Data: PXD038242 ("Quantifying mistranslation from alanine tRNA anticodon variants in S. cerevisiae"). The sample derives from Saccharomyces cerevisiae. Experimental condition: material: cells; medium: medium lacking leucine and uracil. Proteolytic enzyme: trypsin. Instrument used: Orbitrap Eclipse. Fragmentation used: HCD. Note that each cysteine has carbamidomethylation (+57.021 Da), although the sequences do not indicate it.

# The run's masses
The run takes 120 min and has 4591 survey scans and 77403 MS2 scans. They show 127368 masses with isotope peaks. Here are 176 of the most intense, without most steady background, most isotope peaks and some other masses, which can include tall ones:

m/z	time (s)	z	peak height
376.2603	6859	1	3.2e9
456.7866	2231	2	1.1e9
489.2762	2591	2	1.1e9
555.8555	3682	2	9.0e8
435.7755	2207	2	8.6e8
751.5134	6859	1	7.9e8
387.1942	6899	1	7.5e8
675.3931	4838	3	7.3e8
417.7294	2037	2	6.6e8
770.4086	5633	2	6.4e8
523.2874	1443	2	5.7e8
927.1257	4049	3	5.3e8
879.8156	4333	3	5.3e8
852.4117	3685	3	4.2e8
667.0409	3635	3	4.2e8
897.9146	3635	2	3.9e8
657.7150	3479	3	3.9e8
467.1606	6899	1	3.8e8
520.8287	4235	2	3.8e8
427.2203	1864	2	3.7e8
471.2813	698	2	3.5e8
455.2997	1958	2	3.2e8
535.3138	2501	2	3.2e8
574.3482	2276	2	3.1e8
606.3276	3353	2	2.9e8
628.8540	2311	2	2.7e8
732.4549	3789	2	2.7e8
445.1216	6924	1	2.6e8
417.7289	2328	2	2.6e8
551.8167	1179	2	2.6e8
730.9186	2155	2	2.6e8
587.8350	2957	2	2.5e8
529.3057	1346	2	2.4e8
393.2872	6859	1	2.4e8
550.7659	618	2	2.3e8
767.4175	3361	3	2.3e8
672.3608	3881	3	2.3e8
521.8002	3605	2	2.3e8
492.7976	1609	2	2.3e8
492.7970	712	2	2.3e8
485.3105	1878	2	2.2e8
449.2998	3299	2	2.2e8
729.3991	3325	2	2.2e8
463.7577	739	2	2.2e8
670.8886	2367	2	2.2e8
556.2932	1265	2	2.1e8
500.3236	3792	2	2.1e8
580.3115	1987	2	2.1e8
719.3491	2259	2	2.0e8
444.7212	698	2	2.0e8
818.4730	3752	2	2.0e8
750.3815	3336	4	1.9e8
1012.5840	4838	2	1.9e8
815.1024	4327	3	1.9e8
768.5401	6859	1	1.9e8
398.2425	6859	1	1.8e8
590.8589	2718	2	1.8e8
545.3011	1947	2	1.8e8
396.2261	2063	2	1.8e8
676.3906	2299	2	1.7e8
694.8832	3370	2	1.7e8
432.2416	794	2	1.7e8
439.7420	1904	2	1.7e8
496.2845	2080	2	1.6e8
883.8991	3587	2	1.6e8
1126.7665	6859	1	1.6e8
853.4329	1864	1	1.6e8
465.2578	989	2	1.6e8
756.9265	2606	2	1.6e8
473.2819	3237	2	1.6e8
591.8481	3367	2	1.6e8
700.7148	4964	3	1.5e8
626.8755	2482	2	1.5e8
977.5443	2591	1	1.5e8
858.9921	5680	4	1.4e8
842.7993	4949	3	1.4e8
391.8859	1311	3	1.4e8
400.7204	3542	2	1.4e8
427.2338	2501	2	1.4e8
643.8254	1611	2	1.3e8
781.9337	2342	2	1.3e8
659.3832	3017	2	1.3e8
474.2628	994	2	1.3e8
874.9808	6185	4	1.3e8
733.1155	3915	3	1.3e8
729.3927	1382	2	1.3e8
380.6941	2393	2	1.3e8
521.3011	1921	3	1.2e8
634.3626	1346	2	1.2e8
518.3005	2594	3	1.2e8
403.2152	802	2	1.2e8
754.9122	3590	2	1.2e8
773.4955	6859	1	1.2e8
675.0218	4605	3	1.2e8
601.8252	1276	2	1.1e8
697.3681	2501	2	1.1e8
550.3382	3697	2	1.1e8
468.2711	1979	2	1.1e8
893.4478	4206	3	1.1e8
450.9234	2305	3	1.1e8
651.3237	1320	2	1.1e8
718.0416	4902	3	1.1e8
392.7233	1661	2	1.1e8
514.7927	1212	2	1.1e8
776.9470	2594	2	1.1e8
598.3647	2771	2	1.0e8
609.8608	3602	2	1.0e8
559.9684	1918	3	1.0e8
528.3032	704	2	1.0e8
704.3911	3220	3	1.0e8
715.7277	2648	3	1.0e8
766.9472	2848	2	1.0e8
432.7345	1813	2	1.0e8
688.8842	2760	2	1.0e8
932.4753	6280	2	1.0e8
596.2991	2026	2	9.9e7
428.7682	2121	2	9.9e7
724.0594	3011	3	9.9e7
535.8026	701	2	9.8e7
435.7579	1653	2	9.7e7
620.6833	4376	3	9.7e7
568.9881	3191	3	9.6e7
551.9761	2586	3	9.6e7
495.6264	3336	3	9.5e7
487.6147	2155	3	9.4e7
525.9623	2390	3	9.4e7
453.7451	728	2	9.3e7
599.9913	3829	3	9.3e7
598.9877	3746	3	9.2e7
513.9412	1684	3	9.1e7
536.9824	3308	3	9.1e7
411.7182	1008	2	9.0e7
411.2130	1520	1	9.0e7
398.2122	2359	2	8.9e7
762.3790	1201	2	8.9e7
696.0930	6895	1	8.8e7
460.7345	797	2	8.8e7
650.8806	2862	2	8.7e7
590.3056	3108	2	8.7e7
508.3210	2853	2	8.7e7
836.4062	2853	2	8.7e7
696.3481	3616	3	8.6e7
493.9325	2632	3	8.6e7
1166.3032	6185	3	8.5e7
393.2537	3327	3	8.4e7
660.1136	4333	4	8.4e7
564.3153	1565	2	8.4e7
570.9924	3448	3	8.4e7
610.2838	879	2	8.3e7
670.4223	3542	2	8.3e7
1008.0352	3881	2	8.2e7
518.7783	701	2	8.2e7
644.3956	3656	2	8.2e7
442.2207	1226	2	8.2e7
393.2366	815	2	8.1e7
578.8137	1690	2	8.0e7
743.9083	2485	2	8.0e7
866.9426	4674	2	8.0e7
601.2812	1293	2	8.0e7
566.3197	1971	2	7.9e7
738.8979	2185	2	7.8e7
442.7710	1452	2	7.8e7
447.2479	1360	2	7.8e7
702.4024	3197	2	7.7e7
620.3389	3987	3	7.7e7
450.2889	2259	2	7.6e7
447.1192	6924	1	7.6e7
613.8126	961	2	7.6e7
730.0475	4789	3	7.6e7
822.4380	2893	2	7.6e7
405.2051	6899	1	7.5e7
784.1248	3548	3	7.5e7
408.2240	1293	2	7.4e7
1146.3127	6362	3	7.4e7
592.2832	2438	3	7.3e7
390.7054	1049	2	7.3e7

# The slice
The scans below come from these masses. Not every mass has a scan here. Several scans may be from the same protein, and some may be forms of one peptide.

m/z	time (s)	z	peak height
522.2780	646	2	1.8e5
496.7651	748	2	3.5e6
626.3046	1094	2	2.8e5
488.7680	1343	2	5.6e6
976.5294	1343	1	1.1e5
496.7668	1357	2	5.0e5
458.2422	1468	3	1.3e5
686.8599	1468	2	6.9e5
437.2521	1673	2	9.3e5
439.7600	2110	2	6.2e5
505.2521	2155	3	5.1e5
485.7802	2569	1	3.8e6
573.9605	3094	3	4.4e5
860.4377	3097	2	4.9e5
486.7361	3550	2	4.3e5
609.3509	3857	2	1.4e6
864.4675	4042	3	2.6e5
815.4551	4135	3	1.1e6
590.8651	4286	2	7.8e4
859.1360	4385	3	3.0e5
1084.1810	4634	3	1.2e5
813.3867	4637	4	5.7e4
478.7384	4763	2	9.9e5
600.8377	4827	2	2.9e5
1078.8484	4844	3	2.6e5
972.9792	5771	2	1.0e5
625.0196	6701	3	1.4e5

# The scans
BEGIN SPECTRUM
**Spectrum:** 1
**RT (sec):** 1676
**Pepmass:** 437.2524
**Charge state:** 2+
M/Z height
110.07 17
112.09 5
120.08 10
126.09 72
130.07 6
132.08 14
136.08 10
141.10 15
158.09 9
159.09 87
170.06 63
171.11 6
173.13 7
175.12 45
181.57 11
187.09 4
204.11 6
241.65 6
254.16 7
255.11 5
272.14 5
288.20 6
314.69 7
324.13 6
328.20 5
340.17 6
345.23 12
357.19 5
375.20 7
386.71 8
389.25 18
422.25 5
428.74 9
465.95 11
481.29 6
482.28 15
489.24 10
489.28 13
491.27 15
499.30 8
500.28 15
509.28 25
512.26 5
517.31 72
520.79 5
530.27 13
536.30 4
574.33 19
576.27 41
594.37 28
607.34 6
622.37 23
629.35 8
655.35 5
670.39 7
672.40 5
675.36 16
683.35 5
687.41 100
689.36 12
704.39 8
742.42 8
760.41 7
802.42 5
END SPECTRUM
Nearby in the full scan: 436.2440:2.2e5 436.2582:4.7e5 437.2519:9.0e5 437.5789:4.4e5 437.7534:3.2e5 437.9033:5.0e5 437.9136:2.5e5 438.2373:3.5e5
Interpretation: IWGTAK(+42.01)R 80%
Peak assignments:
175.12 y1+
345.23 y2+
517.31 y4+
574.33 y5+
760.41 y6+
357.19 b3+
158.09 y1-NH3+
328.20 y2-NH3+
499.30 y4-H2O+
500.28 y4-NH3+
428.74 precursor-NH3++
112.09 imm(R-NH3)
126.09 imm(K(ac)-NH3)
159.09 imm(W)

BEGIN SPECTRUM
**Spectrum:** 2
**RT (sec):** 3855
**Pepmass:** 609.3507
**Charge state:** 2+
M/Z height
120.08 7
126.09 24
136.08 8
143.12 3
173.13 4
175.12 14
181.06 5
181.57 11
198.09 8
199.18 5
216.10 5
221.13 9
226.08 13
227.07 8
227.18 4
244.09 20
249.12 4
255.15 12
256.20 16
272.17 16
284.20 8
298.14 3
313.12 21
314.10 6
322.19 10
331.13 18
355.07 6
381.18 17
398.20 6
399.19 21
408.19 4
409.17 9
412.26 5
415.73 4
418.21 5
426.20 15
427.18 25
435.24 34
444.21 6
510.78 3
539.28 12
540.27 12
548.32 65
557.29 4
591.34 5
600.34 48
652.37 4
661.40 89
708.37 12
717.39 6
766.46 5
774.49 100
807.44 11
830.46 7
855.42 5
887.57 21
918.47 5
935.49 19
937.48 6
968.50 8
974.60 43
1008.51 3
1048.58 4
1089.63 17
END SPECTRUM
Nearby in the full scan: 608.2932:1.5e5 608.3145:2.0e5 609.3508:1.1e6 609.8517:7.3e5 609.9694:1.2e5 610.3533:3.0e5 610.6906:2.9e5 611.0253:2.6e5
Interpretation: QDSILIIYPR 99%
Peak assignments:
175.12 y1+
272.17 y2+
435.24 y3+
548.32 y4+
661.40 y5+
774.49 y6+
887.57 y7+
974.60 y8+
1089.63 y9+
244.09 b2+
331.13 b3+
444.21 b4+
557.29 b5+
255.15 y2-NH3+
418.21 y3-NH3+
226.08 b2-H2O+
227.07 b2-NH3+
313.12 b3-H2O+
314.10 b3-NH3+
426.20 b4-H2O+
427.18 b4-NH3+
539.28 b5-H2O+
540.27 b5-NH3+
652.37 b6-H2O+
216.10 a2+
600.34 precursor-H2O++
199.18 internal-IL-CO
227.18 internal-IL
136.08 imm(Y)

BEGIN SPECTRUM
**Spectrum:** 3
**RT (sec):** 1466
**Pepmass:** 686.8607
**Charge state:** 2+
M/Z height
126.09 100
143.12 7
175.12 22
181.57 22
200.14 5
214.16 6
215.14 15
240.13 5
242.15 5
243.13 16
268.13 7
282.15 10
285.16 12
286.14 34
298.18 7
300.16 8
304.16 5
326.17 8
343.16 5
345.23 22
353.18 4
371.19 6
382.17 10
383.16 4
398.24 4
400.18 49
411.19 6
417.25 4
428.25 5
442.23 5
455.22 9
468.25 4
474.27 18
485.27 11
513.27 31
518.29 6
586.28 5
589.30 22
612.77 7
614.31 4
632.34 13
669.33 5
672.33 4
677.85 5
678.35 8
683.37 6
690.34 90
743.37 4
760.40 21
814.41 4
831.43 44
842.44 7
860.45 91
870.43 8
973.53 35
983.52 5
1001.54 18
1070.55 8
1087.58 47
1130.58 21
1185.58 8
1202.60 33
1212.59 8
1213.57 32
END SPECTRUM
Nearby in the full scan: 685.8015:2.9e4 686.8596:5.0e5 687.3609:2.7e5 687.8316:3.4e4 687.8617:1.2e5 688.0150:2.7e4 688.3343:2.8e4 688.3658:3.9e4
Interpretation: LEEK(+42.01)AQNTIER 99%
Peak assignments:
175.12 y1+
304.16 y2+
417.25 y3+
518.29 y4+
632.34 y5+
760.40 y6+
831.43 y7+
1001.54 y8+
1130.58 y9+
243.13 b2+
371.19 b6++
743.37 y6-NH3+
814.41 y7-NH3+
983.52 y8-H2O+
215.14 a2+
677.85 precursor-H2O++
678.35 precursor-NH3++
126.09 imm(K(ac)-NH3)
143.12 imm(K(ac))

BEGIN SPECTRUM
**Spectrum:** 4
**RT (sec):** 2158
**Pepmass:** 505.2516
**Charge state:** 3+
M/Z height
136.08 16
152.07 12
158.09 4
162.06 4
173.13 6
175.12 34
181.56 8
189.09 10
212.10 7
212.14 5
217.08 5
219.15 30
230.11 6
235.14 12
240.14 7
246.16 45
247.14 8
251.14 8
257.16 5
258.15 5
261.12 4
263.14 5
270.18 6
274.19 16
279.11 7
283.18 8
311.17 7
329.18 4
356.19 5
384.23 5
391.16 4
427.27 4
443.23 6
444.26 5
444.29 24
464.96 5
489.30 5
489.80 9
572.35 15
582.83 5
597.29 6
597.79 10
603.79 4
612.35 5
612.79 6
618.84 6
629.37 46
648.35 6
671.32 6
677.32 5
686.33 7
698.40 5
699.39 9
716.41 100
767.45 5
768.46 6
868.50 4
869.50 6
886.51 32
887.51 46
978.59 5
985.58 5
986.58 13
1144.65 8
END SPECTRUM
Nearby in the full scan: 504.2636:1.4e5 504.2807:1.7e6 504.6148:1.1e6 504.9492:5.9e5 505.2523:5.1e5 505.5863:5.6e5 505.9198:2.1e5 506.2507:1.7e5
Interpretation: unidentified

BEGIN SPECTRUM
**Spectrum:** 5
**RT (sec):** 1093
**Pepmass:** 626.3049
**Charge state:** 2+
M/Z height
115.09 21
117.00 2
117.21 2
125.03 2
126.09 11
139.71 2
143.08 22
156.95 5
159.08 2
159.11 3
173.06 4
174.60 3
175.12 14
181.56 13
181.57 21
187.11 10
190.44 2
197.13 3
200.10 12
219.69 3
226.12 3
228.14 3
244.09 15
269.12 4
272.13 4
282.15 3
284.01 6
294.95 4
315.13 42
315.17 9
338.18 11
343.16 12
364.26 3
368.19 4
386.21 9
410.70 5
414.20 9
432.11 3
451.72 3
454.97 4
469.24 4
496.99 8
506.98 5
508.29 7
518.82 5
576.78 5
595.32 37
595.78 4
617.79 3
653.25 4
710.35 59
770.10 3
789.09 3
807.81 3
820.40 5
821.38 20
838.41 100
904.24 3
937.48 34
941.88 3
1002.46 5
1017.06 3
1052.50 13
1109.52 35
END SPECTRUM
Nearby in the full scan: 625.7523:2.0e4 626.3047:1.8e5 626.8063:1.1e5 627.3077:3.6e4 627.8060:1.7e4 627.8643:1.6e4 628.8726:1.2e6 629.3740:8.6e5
Interpretation: AAGDVQDSK(+42.01)YR 99%
Peak assignments:
175.12 y1+
338.18 y2+
508.29 y3+
595.32 y4+
710.35 y5+
838.41 y6+
937.48 y7+
469.24 y7++
1052.50 y8+
1109.52 y9+
143.08 b2+
200.10 b3+
315.13 b4+
414.20 b5+
820.40 y6-H2O+
821.38 y6-NH3+
410.70 y6-H2O++
115.09 a2+
386.21 a5+
617.79 precursor-NH3++
173.06 internal-GD
228.14 internal-VQ
244.09 internal-QD
272.13 internal-GDV
343.16 internal-DVQ
126.09 imm(K(ac)-NH3)

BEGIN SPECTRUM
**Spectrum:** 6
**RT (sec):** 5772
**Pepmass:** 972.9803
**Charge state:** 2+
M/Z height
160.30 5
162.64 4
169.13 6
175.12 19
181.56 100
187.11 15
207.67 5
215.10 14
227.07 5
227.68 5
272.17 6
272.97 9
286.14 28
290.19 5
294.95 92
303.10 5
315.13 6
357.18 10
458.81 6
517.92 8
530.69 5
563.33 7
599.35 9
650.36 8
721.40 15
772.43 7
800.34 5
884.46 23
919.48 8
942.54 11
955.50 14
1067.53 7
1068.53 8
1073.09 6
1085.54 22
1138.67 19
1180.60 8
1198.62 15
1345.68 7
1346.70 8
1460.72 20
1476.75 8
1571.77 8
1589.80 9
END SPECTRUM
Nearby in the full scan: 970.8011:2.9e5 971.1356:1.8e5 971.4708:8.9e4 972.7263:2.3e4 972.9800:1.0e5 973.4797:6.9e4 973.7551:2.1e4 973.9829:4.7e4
Interpretation: unassigned

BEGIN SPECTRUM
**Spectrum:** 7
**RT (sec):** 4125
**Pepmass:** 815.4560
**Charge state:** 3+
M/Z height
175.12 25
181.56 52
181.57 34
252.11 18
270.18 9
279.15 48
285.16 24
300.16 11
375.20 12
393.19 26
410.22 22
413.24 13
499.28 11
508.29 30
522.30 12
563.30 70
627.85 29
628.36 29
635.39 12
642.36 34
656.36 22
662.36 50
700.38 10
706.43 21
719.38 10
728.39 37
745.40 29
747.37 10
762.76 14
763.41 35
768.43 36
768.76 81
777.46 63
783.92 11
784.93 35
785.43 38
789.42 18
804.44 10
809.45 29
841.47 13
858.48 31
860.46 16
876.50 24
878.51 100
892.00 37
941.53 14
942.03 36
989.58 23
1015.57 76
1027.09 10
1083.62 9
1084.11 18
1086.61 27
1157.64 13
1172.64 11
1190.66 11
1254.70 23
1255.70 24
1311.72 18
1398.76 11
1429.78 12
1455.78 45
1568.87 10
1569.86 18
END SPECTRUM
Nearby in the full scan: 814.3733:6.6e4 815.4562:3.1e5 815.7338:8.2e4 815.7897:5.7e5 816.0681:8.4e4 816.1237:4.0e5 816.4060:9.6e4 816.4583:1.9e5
Interpretation: (+42.01)-VHNK(+42.01)VTIIGSGPAAHTAAIYLAR 99%
Peak assignments:
175.12 y1+
522.30 y4+
635.39 y5+
706.43 y6+
777.46 y7+
878.51 y8+
1015.57 y9+
508.29 y9++
1086.61 y10+
1157.64 y11+
1254.70 y12+
627.85 y12++
1311.72 y13+
656.36 y13++
1398.76 y14+
1455.78 y15+
728.39 y15++
1568.87 y16+
784.93 y16++
841.47 y17++
892.00 y18++
941.53 y19++
1083.62 y21++
768.43 y22+++
279.15 b2+
393.19 b3+
563.30 b4+
662.36 b5+
763.41 b6+
876.50 b7+
989.58 b8+
1190.66 b11+
1429.78 b14+
783.92 b15++
499.28 y9-H2O++
719.38 y15-H2O++
745.40 b6-H2O+
858.48 b7-H2O+
1172.64 b11-H2O+
809.45 precursor-H2O+++
252.11 internal-HN
270.18 internal-K(+42.01)V
285.16 internal-NK(+42.01)
628.36 y12++ M+1
768.76 y22+++ M+1
785.43 y16++ M+1
1255.70 y12+ M+1
1569.86 y16+ M+1

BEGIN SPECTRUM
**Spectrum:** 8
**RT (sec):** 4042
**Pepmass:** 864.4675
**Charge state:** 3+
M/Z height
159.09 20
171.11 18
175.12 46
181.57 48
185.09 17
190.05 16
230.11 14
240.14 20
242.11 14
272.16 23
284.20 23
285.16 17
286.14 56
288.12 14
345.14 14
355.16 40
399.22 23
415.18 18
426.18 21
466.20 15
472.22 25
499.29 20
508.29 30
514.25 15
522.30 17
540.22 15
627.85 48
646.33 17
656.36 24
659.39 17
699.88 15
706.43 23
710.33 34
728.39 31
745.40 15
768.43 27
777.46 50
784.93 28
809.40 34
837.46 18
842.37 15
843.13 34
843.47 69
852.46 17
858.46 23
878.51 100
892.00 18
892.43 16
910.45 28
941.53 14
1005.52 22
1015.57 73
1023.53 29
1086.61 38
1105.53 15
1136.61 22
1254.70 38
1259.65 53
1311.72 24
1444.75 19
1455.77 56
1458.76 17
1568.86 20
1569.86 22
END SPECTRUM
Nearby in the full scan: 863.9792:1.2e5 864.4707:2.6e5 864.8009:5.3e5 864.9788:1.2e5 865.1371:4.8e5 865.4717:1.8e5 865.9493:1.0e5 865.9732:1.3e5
Relative to scan 7, this peptide measures about 147.03 Da heavier. The peaks in common include scan 7's y13++, y15+, y15++, y16+, y16++, y18++, y19++ and y22+++. Moved by the same mass: scan 7's b2+ to 426.18 (b3+ here), b3+ to 540.22 (b4+ here), b4+ to 710.33 (b5+ here), b5+ to 809.40 (b6+ here), b6+ to 910.45 (b7+ here).
Interpretation: (+42.01)-M(+15.99)VHNK(+42.01)VTIIGSGPAAHTAAIYLAR 99%
Peak assignments:
175.12 y1+
522.30 y4+
706.43 y6+
777.46 y7+
878.51 y8+
1015.57 y9+
508.29 y9++
1086.61 y10+
1254.70 y12+
627.85 y12++
1311.72 y13+
656.36 y13++
699.88 y14++
1455.77 y15+
728.39 y15++
1568.86 y16+
784.93 y16++
892.00 y18++
941.53 y19++
768.43 y22+++
190.05 b1+
426.18 b3+
540.22 b4+
710.33 b5+
809.40 b6+
910.45 b7+
1023.53 b8+
1136.61 b9+
499.29 y9-H2O++
646.33 b5-CH4SO+
745.40 b6-CH4SO+
892.43 b7-H2O+
1005.52 b8-H2O+
843.13 precursor-CH4SO+++
858.46 precursor-H2O+++
171.11 internal-IG
240.14 internal-PAA
242.11 internal-SGP
284.20 internal-IIG
285.16 internal-NK(+42.01)
843.47 precursor-CH4SO+++ M+1
1569.86 y16+ M+1

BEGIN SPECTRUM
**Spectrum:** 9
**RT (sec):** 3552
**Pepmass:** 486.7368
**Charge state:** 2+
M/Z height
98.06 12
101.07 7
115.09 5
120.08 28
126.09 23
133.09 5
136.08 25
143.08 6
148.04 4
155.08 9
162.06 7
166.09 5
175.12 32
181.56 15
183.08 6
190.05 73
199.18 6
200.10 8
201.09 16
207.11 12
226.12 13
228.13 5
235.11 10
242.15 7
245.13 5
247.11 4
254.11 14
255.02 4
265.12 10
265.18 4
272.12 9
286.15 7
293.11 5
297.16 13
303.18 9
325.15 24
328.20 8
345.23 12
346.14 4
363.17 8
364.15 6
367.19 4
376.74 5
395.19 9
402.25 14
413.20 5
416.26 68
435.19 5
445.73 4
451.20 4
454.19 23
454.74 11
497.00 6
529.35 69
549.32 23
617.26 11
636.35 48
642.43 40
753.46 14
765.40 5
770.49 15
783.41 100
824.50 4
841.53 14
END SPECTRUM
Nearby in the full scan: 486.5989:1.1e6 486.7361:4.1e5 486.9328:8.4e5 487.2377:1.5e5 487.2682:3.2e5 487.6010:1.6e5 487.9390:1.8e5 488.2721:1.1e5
Interpretation: (+42.01)-M(+15.99)FSFVQR 99%
Peak assignments:
175.12 y1+
303.18 y2+
402.25 y3+
549.32 y4+
636.35 y5+
783.41 y6+
190.05 b1+
286.15 y2-NH3+
765.40 y6-H2O+
162.06 a1+
454.74 precursor-CH4SO++
101.07 imm(Q)
120.08 imm(F)

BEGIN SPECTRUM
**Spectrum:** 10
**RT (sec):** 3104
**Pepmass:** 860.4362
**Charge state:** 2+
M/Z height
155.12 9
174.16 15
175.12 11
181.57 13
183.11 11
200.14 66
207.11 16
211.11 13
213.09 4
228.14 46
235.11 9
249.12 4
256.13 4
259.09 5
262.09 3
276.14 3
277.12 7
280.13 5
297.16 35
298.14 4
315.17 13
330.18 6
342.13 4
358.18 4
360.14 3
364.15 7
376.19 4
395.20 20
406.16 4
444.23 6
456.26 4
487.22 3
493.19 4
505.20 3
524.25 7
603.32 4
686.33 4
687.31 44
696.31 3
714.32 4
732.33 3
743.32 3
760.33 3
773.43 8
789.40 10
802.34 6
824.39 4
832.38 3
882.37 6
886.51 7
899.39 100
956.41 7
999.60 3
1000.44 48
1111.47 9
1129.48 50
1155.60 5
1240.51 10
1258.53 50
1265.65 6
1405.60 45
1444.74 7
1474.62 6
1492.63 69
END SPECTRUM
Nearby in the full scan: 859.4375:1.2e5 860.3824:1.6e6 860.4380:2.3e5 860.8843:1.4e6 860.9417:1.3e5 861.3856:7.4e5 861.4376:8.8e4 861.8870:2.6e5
Interpretation: FQGCNNLIK(+42.01)NISNR 90%
Peak assignments:
175.12 y1+
376.19 y3+
603.32 y5+
773.43 y6+
886.51 y7+
999.60 y8+
1444.74 y12+
276.14 b2+

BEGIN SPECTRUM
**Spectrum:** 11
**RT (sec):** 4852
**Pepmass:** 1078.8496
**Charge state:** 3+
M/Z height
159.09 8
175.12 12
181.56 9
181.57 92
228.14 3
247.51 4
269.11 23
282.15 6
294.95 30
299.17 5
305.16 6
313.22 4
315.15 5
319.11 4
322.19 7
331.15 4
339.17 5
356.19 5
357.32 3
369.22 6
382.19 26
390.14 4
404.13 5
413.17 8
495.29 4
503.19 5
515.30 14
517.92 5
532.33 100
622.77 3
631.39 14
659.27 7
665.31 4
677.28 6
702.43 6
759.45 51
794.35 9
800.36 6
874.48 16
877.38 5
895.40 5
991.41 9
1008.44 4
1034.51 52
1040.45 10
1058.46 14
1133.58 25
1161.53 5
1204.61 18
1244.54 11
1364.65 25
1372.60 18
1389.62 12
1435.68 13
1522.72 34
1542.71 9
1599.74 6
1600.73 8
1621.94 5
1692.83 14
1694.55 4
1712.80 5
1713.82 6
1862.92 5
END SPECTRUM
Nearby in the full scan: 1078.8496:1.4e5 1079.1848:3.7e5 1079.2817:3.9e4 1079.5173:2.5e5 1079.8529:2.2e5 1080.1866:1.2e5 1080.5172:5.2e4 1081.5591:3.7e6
Interpretation: MHLPGEETYWQK(+42.01)GISACAVCDGAVPIFR 99%
Peak assignments:
175.12 y1+
322.19 y2+
532.33 y4+
631.39 y5+
702.43 y6+
759.45 y7+
874.48 y8+
1034.51 y9+
1133.58 y10+
1204.61 y11+
1364.65 y12+
1435.68 y13+
1522.72 y14+
1692.83 y16+
1862.92 y17+
269.11 b2+
382.19 b3+
665.31 b6+
794.35 b7+
895.40 b8+
1058.46 b9+
1244.54 b10+
622.77 b10++
1372.60 b11+
1542.71 b12+
1599.74 b13+
800.36 b13++
1712.80 b14+
305.16 y2-NH3+
515.30 y4-NH3+
877.38 b8-H2O+
1040.45 b9-H2O+
228.14 internal-K(+42.01)G
299.17 internal-QK(+42.01)
315.15 internal-WQ
319.11 internal-SAC
331.15 internal-CAV
356.19 internal-QK(+42.01)G
390.14 internal-SACA
404.13 internal-CDGA
413.17 internal-PGEE
677.28 internal-PGEETY
159.09 imm(W)
1600.73 b13+ M+1

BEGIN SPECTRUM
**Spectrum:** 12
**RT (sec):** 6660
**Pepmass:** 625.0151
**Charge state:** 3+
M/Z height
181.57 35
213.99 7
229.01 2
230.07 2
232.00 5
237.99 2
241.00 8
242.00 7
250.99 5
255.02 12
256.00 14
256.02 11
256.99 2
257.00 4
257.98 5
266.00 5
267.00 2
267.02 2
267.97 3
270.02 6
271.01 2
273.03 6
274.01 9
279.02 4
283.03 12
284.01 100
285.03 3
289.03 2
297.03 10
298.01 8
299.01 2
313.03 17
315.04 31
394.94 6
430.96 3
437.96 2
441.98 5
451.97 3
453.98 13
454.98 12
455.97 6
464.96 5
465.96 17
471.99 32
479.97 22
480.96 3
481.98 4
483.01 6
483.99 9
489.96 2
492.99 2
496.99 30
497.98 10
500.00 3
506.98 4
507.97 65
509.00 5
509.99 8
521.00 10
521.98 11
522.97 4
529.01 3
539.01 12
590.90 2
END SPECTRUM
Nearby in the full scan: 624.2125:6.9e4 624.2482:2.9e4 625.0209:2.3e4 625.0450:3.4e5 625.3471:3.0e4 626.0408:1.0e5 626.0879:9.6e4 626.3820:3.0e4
Interpretation: none found

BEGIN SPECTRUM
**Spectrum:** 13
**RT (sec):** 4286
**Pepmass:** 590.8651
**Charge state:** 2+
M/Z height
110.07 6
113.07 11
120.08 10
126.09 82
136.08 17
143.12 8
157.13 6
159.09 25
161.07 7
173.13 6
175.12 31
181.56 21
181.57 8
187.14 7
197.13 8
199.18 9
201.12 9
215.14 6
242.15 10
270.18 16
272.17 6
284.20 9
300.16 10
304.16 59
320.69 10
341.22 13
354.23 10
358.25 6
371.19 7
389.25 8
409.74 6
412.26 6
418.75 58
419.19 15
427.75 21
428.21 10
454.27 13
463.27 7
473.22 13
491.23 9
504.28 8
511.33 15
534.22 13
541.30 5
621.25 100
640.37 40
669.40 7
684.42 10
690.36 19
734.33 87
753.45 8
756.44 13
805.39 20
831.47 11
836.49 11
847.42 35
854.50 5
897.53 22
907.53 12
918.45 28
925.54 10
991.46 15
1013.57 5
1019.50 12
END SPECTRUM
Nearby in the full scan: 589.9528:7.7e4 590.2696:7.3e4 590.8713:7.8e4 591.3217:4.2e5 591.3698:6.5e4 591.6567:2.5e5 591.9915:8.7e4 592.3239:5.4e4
Interpretation: LK(+42.01)NVLLWPR 90%
Peak assignments:
175.12 y1+
272.17 y2+
684.42 y5+
897.53 y7+
284.20 b2+
126.09 imm(K(ac)-NH3)
143.12 imm(K(ac))
159.09 imm(W)

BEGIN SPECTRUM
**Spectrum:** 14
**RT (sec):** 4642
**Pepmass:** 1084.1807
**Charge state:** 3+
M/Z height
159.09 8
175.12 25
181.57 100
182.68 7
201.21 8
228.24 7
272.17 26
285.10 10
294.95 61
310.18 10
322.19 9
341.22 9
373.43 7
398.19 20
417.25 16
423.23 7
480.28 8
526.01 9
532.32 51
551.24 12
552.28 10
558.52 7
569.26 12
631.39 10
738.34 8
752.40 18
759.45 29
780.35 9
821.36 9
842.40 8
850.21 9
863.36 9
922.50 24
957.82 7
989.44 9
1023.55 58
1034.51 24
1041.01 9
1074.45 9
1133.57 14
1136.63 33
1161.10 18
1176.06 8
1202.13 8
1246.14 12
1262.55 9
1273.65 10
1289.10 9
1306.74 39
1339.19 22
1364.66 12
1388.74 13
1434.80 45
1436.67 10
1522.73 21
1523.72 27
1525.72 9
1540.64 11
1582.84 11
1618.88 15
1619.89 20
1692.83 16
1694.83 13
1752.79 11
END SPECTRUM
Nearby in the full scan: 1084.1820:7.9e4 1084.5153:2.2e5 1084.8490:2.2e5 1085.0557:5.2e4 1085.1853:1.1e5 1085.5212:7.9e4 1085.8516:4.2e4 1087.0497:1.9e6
Relative to scan 11, the neutral mass is about 15.99 Da heavier. The peaks in common include that scan's y4+, y5+, y7+, y9+, y10+, y12+, y14+ and y16+. Shifted by that mass: that scan's b2+ to 285.10, b3+ to 398.19, b9+ to 1074.45.
Interpretation: M(+15.99)HLPGEETYWQK(+42.01)GISACAVCDGAVPIFR 90%
Peak assignments:
175.12 y1+
322.19 y2+
532.32 y4+
631.39 y5+
759.45 y7+
1034.51 y9+
1133.57 y10+
1364.66 y12+
1522.73 y14+
1692.83 y16+
285.10 b2+
398.19 b3+
1074.45 b9+
341.22 internal-K(+42.01)GI
159.09 imm(W)
1523.72 y14+ M+1

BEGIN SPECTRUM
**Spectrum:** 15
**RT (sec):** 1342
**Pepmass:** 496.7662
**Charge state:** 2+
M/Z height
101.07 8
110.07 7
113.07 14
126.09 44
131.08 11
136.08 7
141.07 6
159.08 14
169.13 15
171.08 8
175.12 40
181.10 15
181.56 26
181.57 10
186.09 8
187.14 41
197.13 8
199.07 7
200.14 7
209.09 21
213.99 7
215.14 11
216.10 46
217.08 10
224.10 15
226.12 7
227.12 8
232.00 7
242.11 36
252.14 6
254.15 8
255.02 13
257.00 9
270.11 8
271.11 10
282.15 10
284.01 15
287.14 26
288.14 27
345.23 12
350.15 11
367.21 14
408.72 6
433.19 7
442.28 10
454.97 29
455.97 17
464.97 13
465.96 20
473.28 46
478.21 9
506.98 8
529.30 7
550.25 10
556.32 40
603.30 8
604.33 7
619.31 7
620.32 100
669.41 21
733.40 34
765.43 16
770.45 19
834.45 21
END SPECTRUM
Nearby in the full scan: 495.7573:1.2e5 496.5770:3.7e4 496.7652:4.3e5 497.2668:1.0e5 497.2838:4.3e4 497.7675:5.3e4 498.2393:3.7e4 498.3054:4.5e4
Interpretation: ASTIM(+15.99)QK(+42.01)R 99%
Peak assignments:
175.12 y1+
345.23 y2+
473.28 y3+
620.32 y4+
733.40 y5+
367.21 y5++
834.45 y6+
159.08 b2+
556.32 y4-CH4SO+
603.30 y4-NH3+
669.41 y5-CH4SO+
770.45 y6-CH4SO+
408.72 y6-H2O++
141.07 b2-H2O+
242.11 b3-H2O+
131.08 a2+
101.07 imm(Q)
126.09 imm(K(ac)-NH3)

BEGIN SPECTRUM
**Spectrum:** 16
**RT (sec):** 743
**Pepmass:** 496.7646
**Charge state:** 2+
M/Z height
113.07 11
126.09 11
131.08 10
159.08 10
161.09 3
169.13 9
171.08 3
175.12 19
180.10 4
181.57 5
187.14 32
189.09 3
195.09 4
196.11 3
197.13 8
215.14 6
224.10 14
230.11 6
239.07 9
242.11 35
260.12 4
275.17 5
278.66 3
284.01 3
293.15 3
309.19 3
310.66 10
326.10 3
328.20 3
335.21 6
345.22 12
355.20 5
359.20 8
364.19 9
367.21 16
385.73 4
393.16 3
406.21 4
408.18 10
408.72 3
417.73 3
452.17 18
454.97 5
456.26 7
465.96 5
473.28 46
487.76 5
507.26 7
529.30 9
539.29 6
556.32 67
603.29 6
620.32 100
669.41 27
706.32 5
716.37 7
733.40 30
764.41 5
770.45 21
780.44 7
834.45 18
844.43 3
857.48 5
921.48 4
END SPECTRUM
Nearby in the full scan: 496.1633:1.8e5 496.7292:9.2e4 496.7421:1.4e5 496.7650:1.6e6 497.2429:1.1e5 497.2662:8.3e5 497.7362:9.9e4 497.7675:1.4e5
The same precursor as scan 15, but 10 min earlier. The peaks in common include that scan's b2+, y1+, y2+, y3+, y4+, y5+, y5++ and y6+.
Interpretation: ASTIM(+15.99)QK(+42.01)R 99%
Peak assignments:
175.12 y1+
345.22 y2+
473.28 y3+
620.32 y4+
310.66 y4++
733.40 y5+
367.21 y5++
834.45 y6+
417.73 y6++
921.48 y7+
159.08 b2+
260.12 b3+
328.20 y2-NH3+
456.26 y3-NH3+
556.32 y4-CH4SO+
603.29 y4-NH3+
278.66 y4-CH4SO++
669.41 y5-CH4SO+
716.37 y5-NH3+
335.21 y5-CH4SO++
770.45 y6-CH4SO+
385.73 y6-CH4SO++
408.72 y6-H2O++
857.48 y7-CH4SO+
242.11 b3-H2O+
355.20 b4-H2O+
131.08 a2+
487.76 precursor-H2O++
161.09 internal-ST-CO
171.08 internal-ST-H2O
187.14 internal-TI-CO
189.09 internal-ST
197.13 internal-TI-H2O
215.14 internal-TI
126.09 imm(K(ac)-NH3)

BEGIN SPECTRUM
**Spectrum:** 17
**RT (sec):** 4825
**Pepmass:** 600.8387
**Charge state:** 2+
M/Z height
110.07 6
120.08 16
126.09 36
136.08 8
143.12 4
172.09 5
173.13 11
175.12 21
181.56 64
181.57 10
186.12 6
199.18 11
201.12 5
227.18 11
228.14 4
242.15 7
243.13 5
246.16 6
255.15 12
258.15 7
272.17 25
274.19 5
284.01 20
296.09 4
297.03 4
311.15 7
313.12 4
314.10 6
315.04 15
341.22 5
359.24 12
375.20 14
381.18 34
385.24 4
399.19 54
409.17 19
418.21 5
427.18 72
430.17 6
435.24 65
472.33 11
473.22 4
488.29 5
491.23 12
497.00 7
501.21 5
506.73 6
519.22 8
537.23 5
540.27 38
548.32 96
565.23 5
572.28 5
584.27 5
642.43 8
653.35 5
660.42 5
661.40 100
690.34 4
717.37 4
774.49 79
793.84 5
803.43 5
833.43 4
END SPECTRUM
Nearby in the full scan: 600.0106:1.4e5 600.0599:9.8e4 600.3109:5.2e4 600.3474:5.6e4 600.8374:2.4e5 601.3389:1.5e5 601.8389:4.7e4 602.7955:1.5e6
Against scan 2, this peptide measures about 17.02 Da lighter. Recurring here: that scan's y1+, y2+, y3+, y4+, y5+ and y6+. Shifted by that mass: that scan's b3+ to 314.10, b4+ to 427.18, b5+ to 540.27.
Interpretation: (-17.03)-QDSILIIYPR 99%
Peak assignments:
175.12 y1+
272.17 y2+
435.24 y3+
548.32 y4+
661.40 y5+
774.49 y6+
314.10 b3+
427.18 b4+
540.27 b5+
653.35 b6+
255.15 y2-NH3+
418.21 y3-NH3+
296.09 b3-H2O+
409.17 b4-H2O+
399.19 a4+
173.13 internal-SI-CO
199.18 internal-IL-CO
201.12 internal-SI
227.18 internal-IL
136.08 imm(Y)

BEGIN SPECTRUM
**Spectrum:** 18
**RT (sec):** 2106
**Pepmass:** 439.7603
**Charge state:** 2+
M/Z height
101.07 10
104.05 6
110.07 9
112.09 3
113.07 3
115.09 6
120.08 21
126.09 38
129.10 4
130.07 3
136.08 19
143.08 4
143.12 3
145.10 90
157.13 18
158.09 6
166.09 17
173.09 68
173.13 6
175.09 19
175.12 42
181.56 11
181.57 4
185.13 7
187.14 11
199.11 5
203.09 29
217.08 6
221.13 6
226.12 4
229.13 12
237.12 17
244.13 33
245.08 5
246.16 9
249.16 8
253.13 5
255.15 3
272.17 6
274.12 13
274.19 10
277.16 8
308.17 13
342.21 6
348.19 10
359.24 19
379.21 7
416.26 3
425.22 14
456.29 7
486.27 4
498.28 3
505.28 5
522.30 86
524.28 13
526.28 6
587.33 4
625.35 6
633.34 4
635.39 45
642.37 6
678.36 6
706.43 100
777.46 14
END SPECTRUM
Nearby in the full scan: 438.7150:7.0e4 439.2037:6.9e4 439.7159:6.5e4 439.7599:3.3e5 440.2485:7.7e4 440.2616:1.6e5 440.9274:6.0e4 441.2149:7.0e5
Compared with scan 7, this peptide measures about 1565.84 Da lighter. Shared peaks include scan 7's y1+, y4+, y5+, y6+ and y7+.
Interpretation: TAAIYLAR 99%
Peak assignments:
175.12 y1+
246.16 y2+
359.24 y3+
522.30 y4+
635.39 y5+
706.43 y6+
777.46 y7+
173.09 b2+
244.13 b3+
158.09 y1-NH3+
229.13 y2-NH3+
342.21 y3-NH3+
505.28 y4-NH3+
226.12 b3-H2O+
145.10 a2+
115.09 internal-AA-CO
143.08 internal-AA
157.13 internal-AI-CO
185.13 internal-AI
249.16 internal-IY-CO
277.16 internal-IY
348.19 internal-AIY
112.09 imm(R-NH3)
136.08 imm(Y)

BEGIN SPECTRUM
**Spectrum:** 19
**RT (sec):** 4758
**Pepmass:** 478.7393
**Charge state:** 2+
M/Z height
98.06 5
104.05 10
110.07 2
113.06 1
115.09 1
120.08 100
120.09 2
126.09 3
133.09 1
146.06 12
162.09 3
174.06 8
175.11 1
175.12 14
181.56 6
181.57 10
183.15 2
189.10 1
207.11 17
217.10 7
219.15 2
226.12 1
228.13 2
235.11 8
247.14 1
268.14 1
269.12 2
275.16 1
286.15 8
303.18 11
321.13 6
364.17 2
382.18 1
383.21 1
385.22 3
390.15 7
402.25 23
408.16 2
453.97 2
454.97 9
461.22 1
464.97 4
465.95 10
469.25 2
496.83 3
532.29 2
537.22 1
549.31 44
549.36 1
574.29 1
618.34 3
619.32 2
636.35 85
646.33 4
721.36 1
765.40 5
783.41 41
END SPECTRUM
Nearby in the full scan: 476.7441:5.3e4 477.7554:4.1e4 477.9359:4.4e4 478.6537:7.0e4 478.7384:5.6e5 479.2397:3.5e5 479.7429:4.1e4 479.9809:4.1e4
Against scan 9, this peptide measures about 16.00 Da lighter. Shared peaks include that scan's y1+, y2+, y3+, y4+, y5+ and y6+. Shifted by that mass: scan 9's b1+ to 174.06.
Interpretation: (+42.01)-MFSFVQR 99%
Peak assignments:
175.12 y1+
303.18 y2+
402.25 y3+
549.31 y4+
275.16 y4++
636.35 y5+
783.41 y6+
174.06 b1+
321.13 b2+
408.16 b3+
286.15 y2-NH3+
385.22 y3-NH3+
532.29 y4-NH3+
618.34 y5-H2O+
619.32 y5-NH3+
765.40 y6-H2O+
383.21 y6-H2O++
390.15 b3-H2O+
537.22 b4-H2O+
146.06 a1+
207.11 internal-FS-CO
217.10 internal-FS-H2O
219.15 internal-FV-CO
228.13 internal-VQ
235.11 internal-FS
247.14 internal-FV
364.17 internal-FSF-H2O
382.18 internal-FSF
104.05 imm(M)
120.08 imm(F)

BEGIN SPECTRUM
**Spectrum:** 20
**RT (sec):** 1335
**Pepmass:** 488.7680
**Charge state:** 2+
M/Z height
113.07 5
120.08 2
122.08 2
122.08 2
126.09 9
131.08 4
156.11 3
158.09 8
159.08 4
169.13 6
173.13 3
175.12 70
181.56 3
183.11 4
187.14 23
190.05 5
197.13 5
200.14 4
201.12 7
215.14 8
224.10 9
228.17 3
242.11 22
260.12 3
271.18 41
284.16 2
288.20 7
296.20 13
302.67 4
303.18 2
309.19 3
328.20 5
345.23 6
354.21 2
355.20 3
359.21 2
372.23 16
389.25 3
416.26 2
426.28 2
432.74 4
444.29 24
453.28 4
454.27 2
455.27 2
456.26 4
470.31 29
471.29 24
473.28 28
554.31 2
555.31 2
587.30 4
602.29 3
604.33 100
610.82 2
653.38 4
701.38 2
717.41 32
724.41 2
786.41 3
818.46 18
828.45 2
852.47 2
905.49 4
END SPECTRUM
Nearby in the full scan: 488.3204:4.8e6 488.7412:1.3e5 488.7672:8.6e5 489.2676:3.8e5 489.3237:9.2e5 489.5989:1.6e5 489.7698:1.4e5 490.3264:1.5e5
Relative to scan 16, the neutral mass is about 15.99 Da lighter. Recurring here: scan 16's b2+, b3+, y1+, y2+ and y3+. Shifted by that mass, divided by the ion's charge: scan 16's y4+ to 604.33, y4++ to 302.67, y5+ to 717.41, y5++ to 359.21, y6+ to 818.46.
Interpretation: ASTIMQK(+42.01)R 99%
Peak assignments:
175.12 y1+
345.23 y2+
473.28 y3+
604.33 y4+
302.67 y4++
717.41 y5+
359.21 y5++
818.46 y6+
905.49 y7+
159.08 b2+
260.12 b3+
158.09 y1-NH3+
328.20 y2-NH3+
455.27 y3-H2O+
456.26 y3-NH3+
587.30 y4-NH3+
242.11 b3-H2O+
355.20 b4-H2O+
131.08 a2+
187.14 internal-TI-CO
197.13 internal-TI-H2O
215.14 internal-TI
126.09 imm(K(ac)-NH3)

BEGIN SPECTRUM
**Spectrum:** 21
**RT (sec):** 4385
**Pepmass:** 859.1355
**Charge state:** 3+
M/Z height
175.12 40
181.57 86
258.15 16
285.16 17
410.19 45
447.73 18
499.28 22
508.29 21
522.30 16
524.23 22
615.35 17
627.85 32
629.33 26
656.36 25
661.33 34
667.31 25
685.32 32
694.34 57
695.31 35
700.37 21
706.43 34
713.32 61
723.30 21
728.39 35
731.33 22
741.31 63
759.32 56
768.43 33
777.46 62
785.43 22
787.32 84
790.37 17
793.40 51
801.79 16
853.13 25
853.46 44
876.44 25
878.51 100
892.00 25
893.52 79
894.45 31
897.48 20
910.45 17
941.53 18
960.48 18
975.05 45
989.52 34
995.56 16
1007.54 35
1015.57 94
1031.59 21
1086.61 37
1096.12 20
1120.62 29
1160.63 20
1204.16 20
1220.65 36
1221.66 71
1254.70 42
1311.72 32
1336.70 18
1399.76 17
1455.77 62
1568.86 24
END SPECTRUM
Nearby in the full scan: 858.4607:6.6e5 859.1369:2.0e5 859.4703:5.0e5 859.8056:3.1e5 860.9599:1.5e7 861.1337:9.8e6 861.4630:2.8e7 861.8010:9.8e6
Compared with scan 8, this peptide measures about 16.00 Da lighter. Recurring here: scan 8's y13+, y13++, y15+, y15++, y16+, y18++, y19++ and y22+++. Shifted by that mass: that scan's b3+ to 410.19, b4+ to 524.23, b5+ to 694.34, b6+ to 793.40, b7+ to 894.45.
Interpretation: (+42.01)-MVHNK(+42.01)VTIIGSGPAAHTAAIYLAR 99%
Peak assignments:
175.12 y1+
522.30 y4+
706.43 y6+
777.46 y7+
878.51 y8+
1015.57 y9+
508.29 y9++
1086.61 y10+
1254.70 y12+
627.85 y12++
1311.72 y13+
656.36 y13++
1455.77 y15+
728.39 y15++
1568.86 y16+
892.00 y18++
941.53 y19++
768.43 y22+++
410.19 b3+
524.23 b4+
694.34 b5+
793.40 b6+
894.45 b7+
447.73 b7++
1007.54 b8+
1120.62 b9+
499.28 y9-H2O++
876.44 b7-H2O+
989.52 b8-H2O+
853.13 precursor-H2O+++
853.46 precursor-NH3+++
258.15 internal-IGS
285.16 internal-NK(+42.01)

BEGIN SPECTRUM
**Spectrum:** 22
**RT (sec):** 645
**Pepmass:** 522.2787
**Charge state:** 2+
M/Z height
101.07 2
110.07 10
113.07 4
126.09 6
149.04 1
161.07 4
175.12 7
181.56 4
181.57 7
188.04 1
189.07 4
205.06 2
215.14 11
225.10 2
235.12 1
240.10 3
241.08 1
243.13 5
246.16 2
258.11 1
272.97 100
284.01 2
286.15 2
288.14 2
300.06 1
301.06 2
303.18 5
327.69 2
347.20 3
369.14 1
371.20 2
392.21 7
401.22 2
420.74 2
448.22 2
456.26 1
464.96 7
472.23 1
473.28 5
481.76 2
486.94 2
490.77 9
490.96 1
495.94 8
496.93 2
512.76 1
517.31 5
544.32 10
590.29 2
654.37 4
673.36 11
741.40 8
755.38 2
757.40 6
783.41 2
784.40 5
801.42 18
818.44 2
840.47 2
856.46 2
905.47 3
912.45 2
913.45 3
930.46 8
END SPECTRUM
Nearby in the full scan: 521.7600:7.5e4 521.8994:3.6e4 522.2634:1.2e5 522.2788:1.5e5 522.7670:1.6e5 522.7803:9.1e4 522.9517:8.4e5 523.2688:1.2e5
Interpretation: IEQEAK(+42.01)QR 99%
Peak assignments:
175.12 y1+
303.18 y2+
473.28 y3+
544.32 y4+
673.36 y5+
801.42 y6+
401.22 y6++
930.46 y7+
243.13 b2+
286.15 y2-NH3+
456.26 y3-NH3+
783.41 y6-H2O+
784.40 y6-NH3+
392.21 y6-H2O++
912.45 y7-H2O+
913.45 y7-NH3+
215.14 a2+
101.07 imm(Q)
126.09 imm(K(ac)-NH3)

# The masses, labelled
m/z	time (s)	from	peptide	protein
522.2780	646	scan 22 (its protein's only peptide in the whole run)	IEQEAK(+42.01)QR	COA6 (rests on one peptide)
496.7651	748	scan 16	ASTIM(+15.99)QK(+42.01)R	TRR1
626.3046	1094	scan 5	AAGDVQDSK(+42.01)YR	TRR1
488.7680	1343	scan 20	ASTIMQK(+42.01)R	TRR1
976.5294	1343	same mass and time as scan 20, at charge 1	ASTIMQK(+42.01)R	TRR1
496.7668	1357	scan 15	ASTIM(+15.99)QK(+42.01)R	TRR1
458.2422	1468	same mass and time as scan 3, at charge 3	LEEK(+42.01)AQNTIER	SET3
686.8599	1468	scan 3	LEEK(+42.01)AQNTIER	SET3
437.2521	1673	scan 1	IWGTAK(+42.01)R (uncertain)	SET3, if the peptide is right
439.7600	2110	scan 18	TAAIYLAR	TRR1 (or a close relative)
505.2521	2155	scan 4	no label	-
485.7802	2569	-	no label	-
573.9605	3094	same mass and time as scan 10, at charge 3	FQGCNNLIK(+42.01)NISNR	ARP9
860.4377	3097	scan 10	FQGCNNLIK(+42.01)NISNR	ARP9
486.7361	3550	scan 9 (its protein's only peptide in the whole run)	(+42.01)-M(+15.99)FSFVQR	SPC3 (rests on one peptide)
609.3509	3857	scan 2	QDSILIIYPR	ARP9
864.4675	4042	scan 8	(+42.01)-M(+15.99)VHNK(+42.01)VTIIGSGPAAHTAAIYLAR	TRR1
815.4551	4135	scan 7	(+42.01)-VHNK(+42.01)VTIIGSGPAAHTAAIYLAR	TRR1
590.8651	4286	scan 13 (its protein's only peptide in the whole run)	LK(+42.01)NVLLWPR	RAD1 (rests on one peptide)
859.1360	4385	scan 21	(+42.01)-MVHNK(+42.01)VTIIGSGPAAHTAAIYLAR	TRR1
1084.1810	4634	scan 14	M(+15.99)HLPGEETYWQK(+42.01)GISACAVCDGAVPIFR	TRR1
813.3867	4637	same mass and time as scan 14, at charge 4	M(+15.99)HLPGEETYWQK(+42.01)GISACAVCDGAVPIFR	TRR1
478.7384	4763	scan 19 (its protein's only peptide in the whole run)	(+42.01)-MFSFVQR	SPC3 (rests on one peptide)
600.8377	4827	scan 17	(-17.03)-QDSILIIYPR	ARP9
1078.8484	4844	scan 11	MHLPGEETYWQK(+42.01)GISACAVCDGAVPIFR	TRR1
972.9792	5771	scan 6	no label	-
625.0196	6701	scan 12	no label	-

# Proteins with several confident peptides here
- Scans 2, 10 and 17: 2 peptides of Actin-like protein ARP9 (ARP9, Q05123). These scans cover residues 6-15 and 299-312 of its 467 residues.
- Scans 5, 7, 8, 11, 14, 15, 16, 18, 20 and 21: 6 peptides of Thioredoxin reductase 1 (TRR1, P29509). These scans cover residues 1-24, 126-153, 191-198 and 285-295 of its 319 residues. 1 of the peptides could also come from a close relative.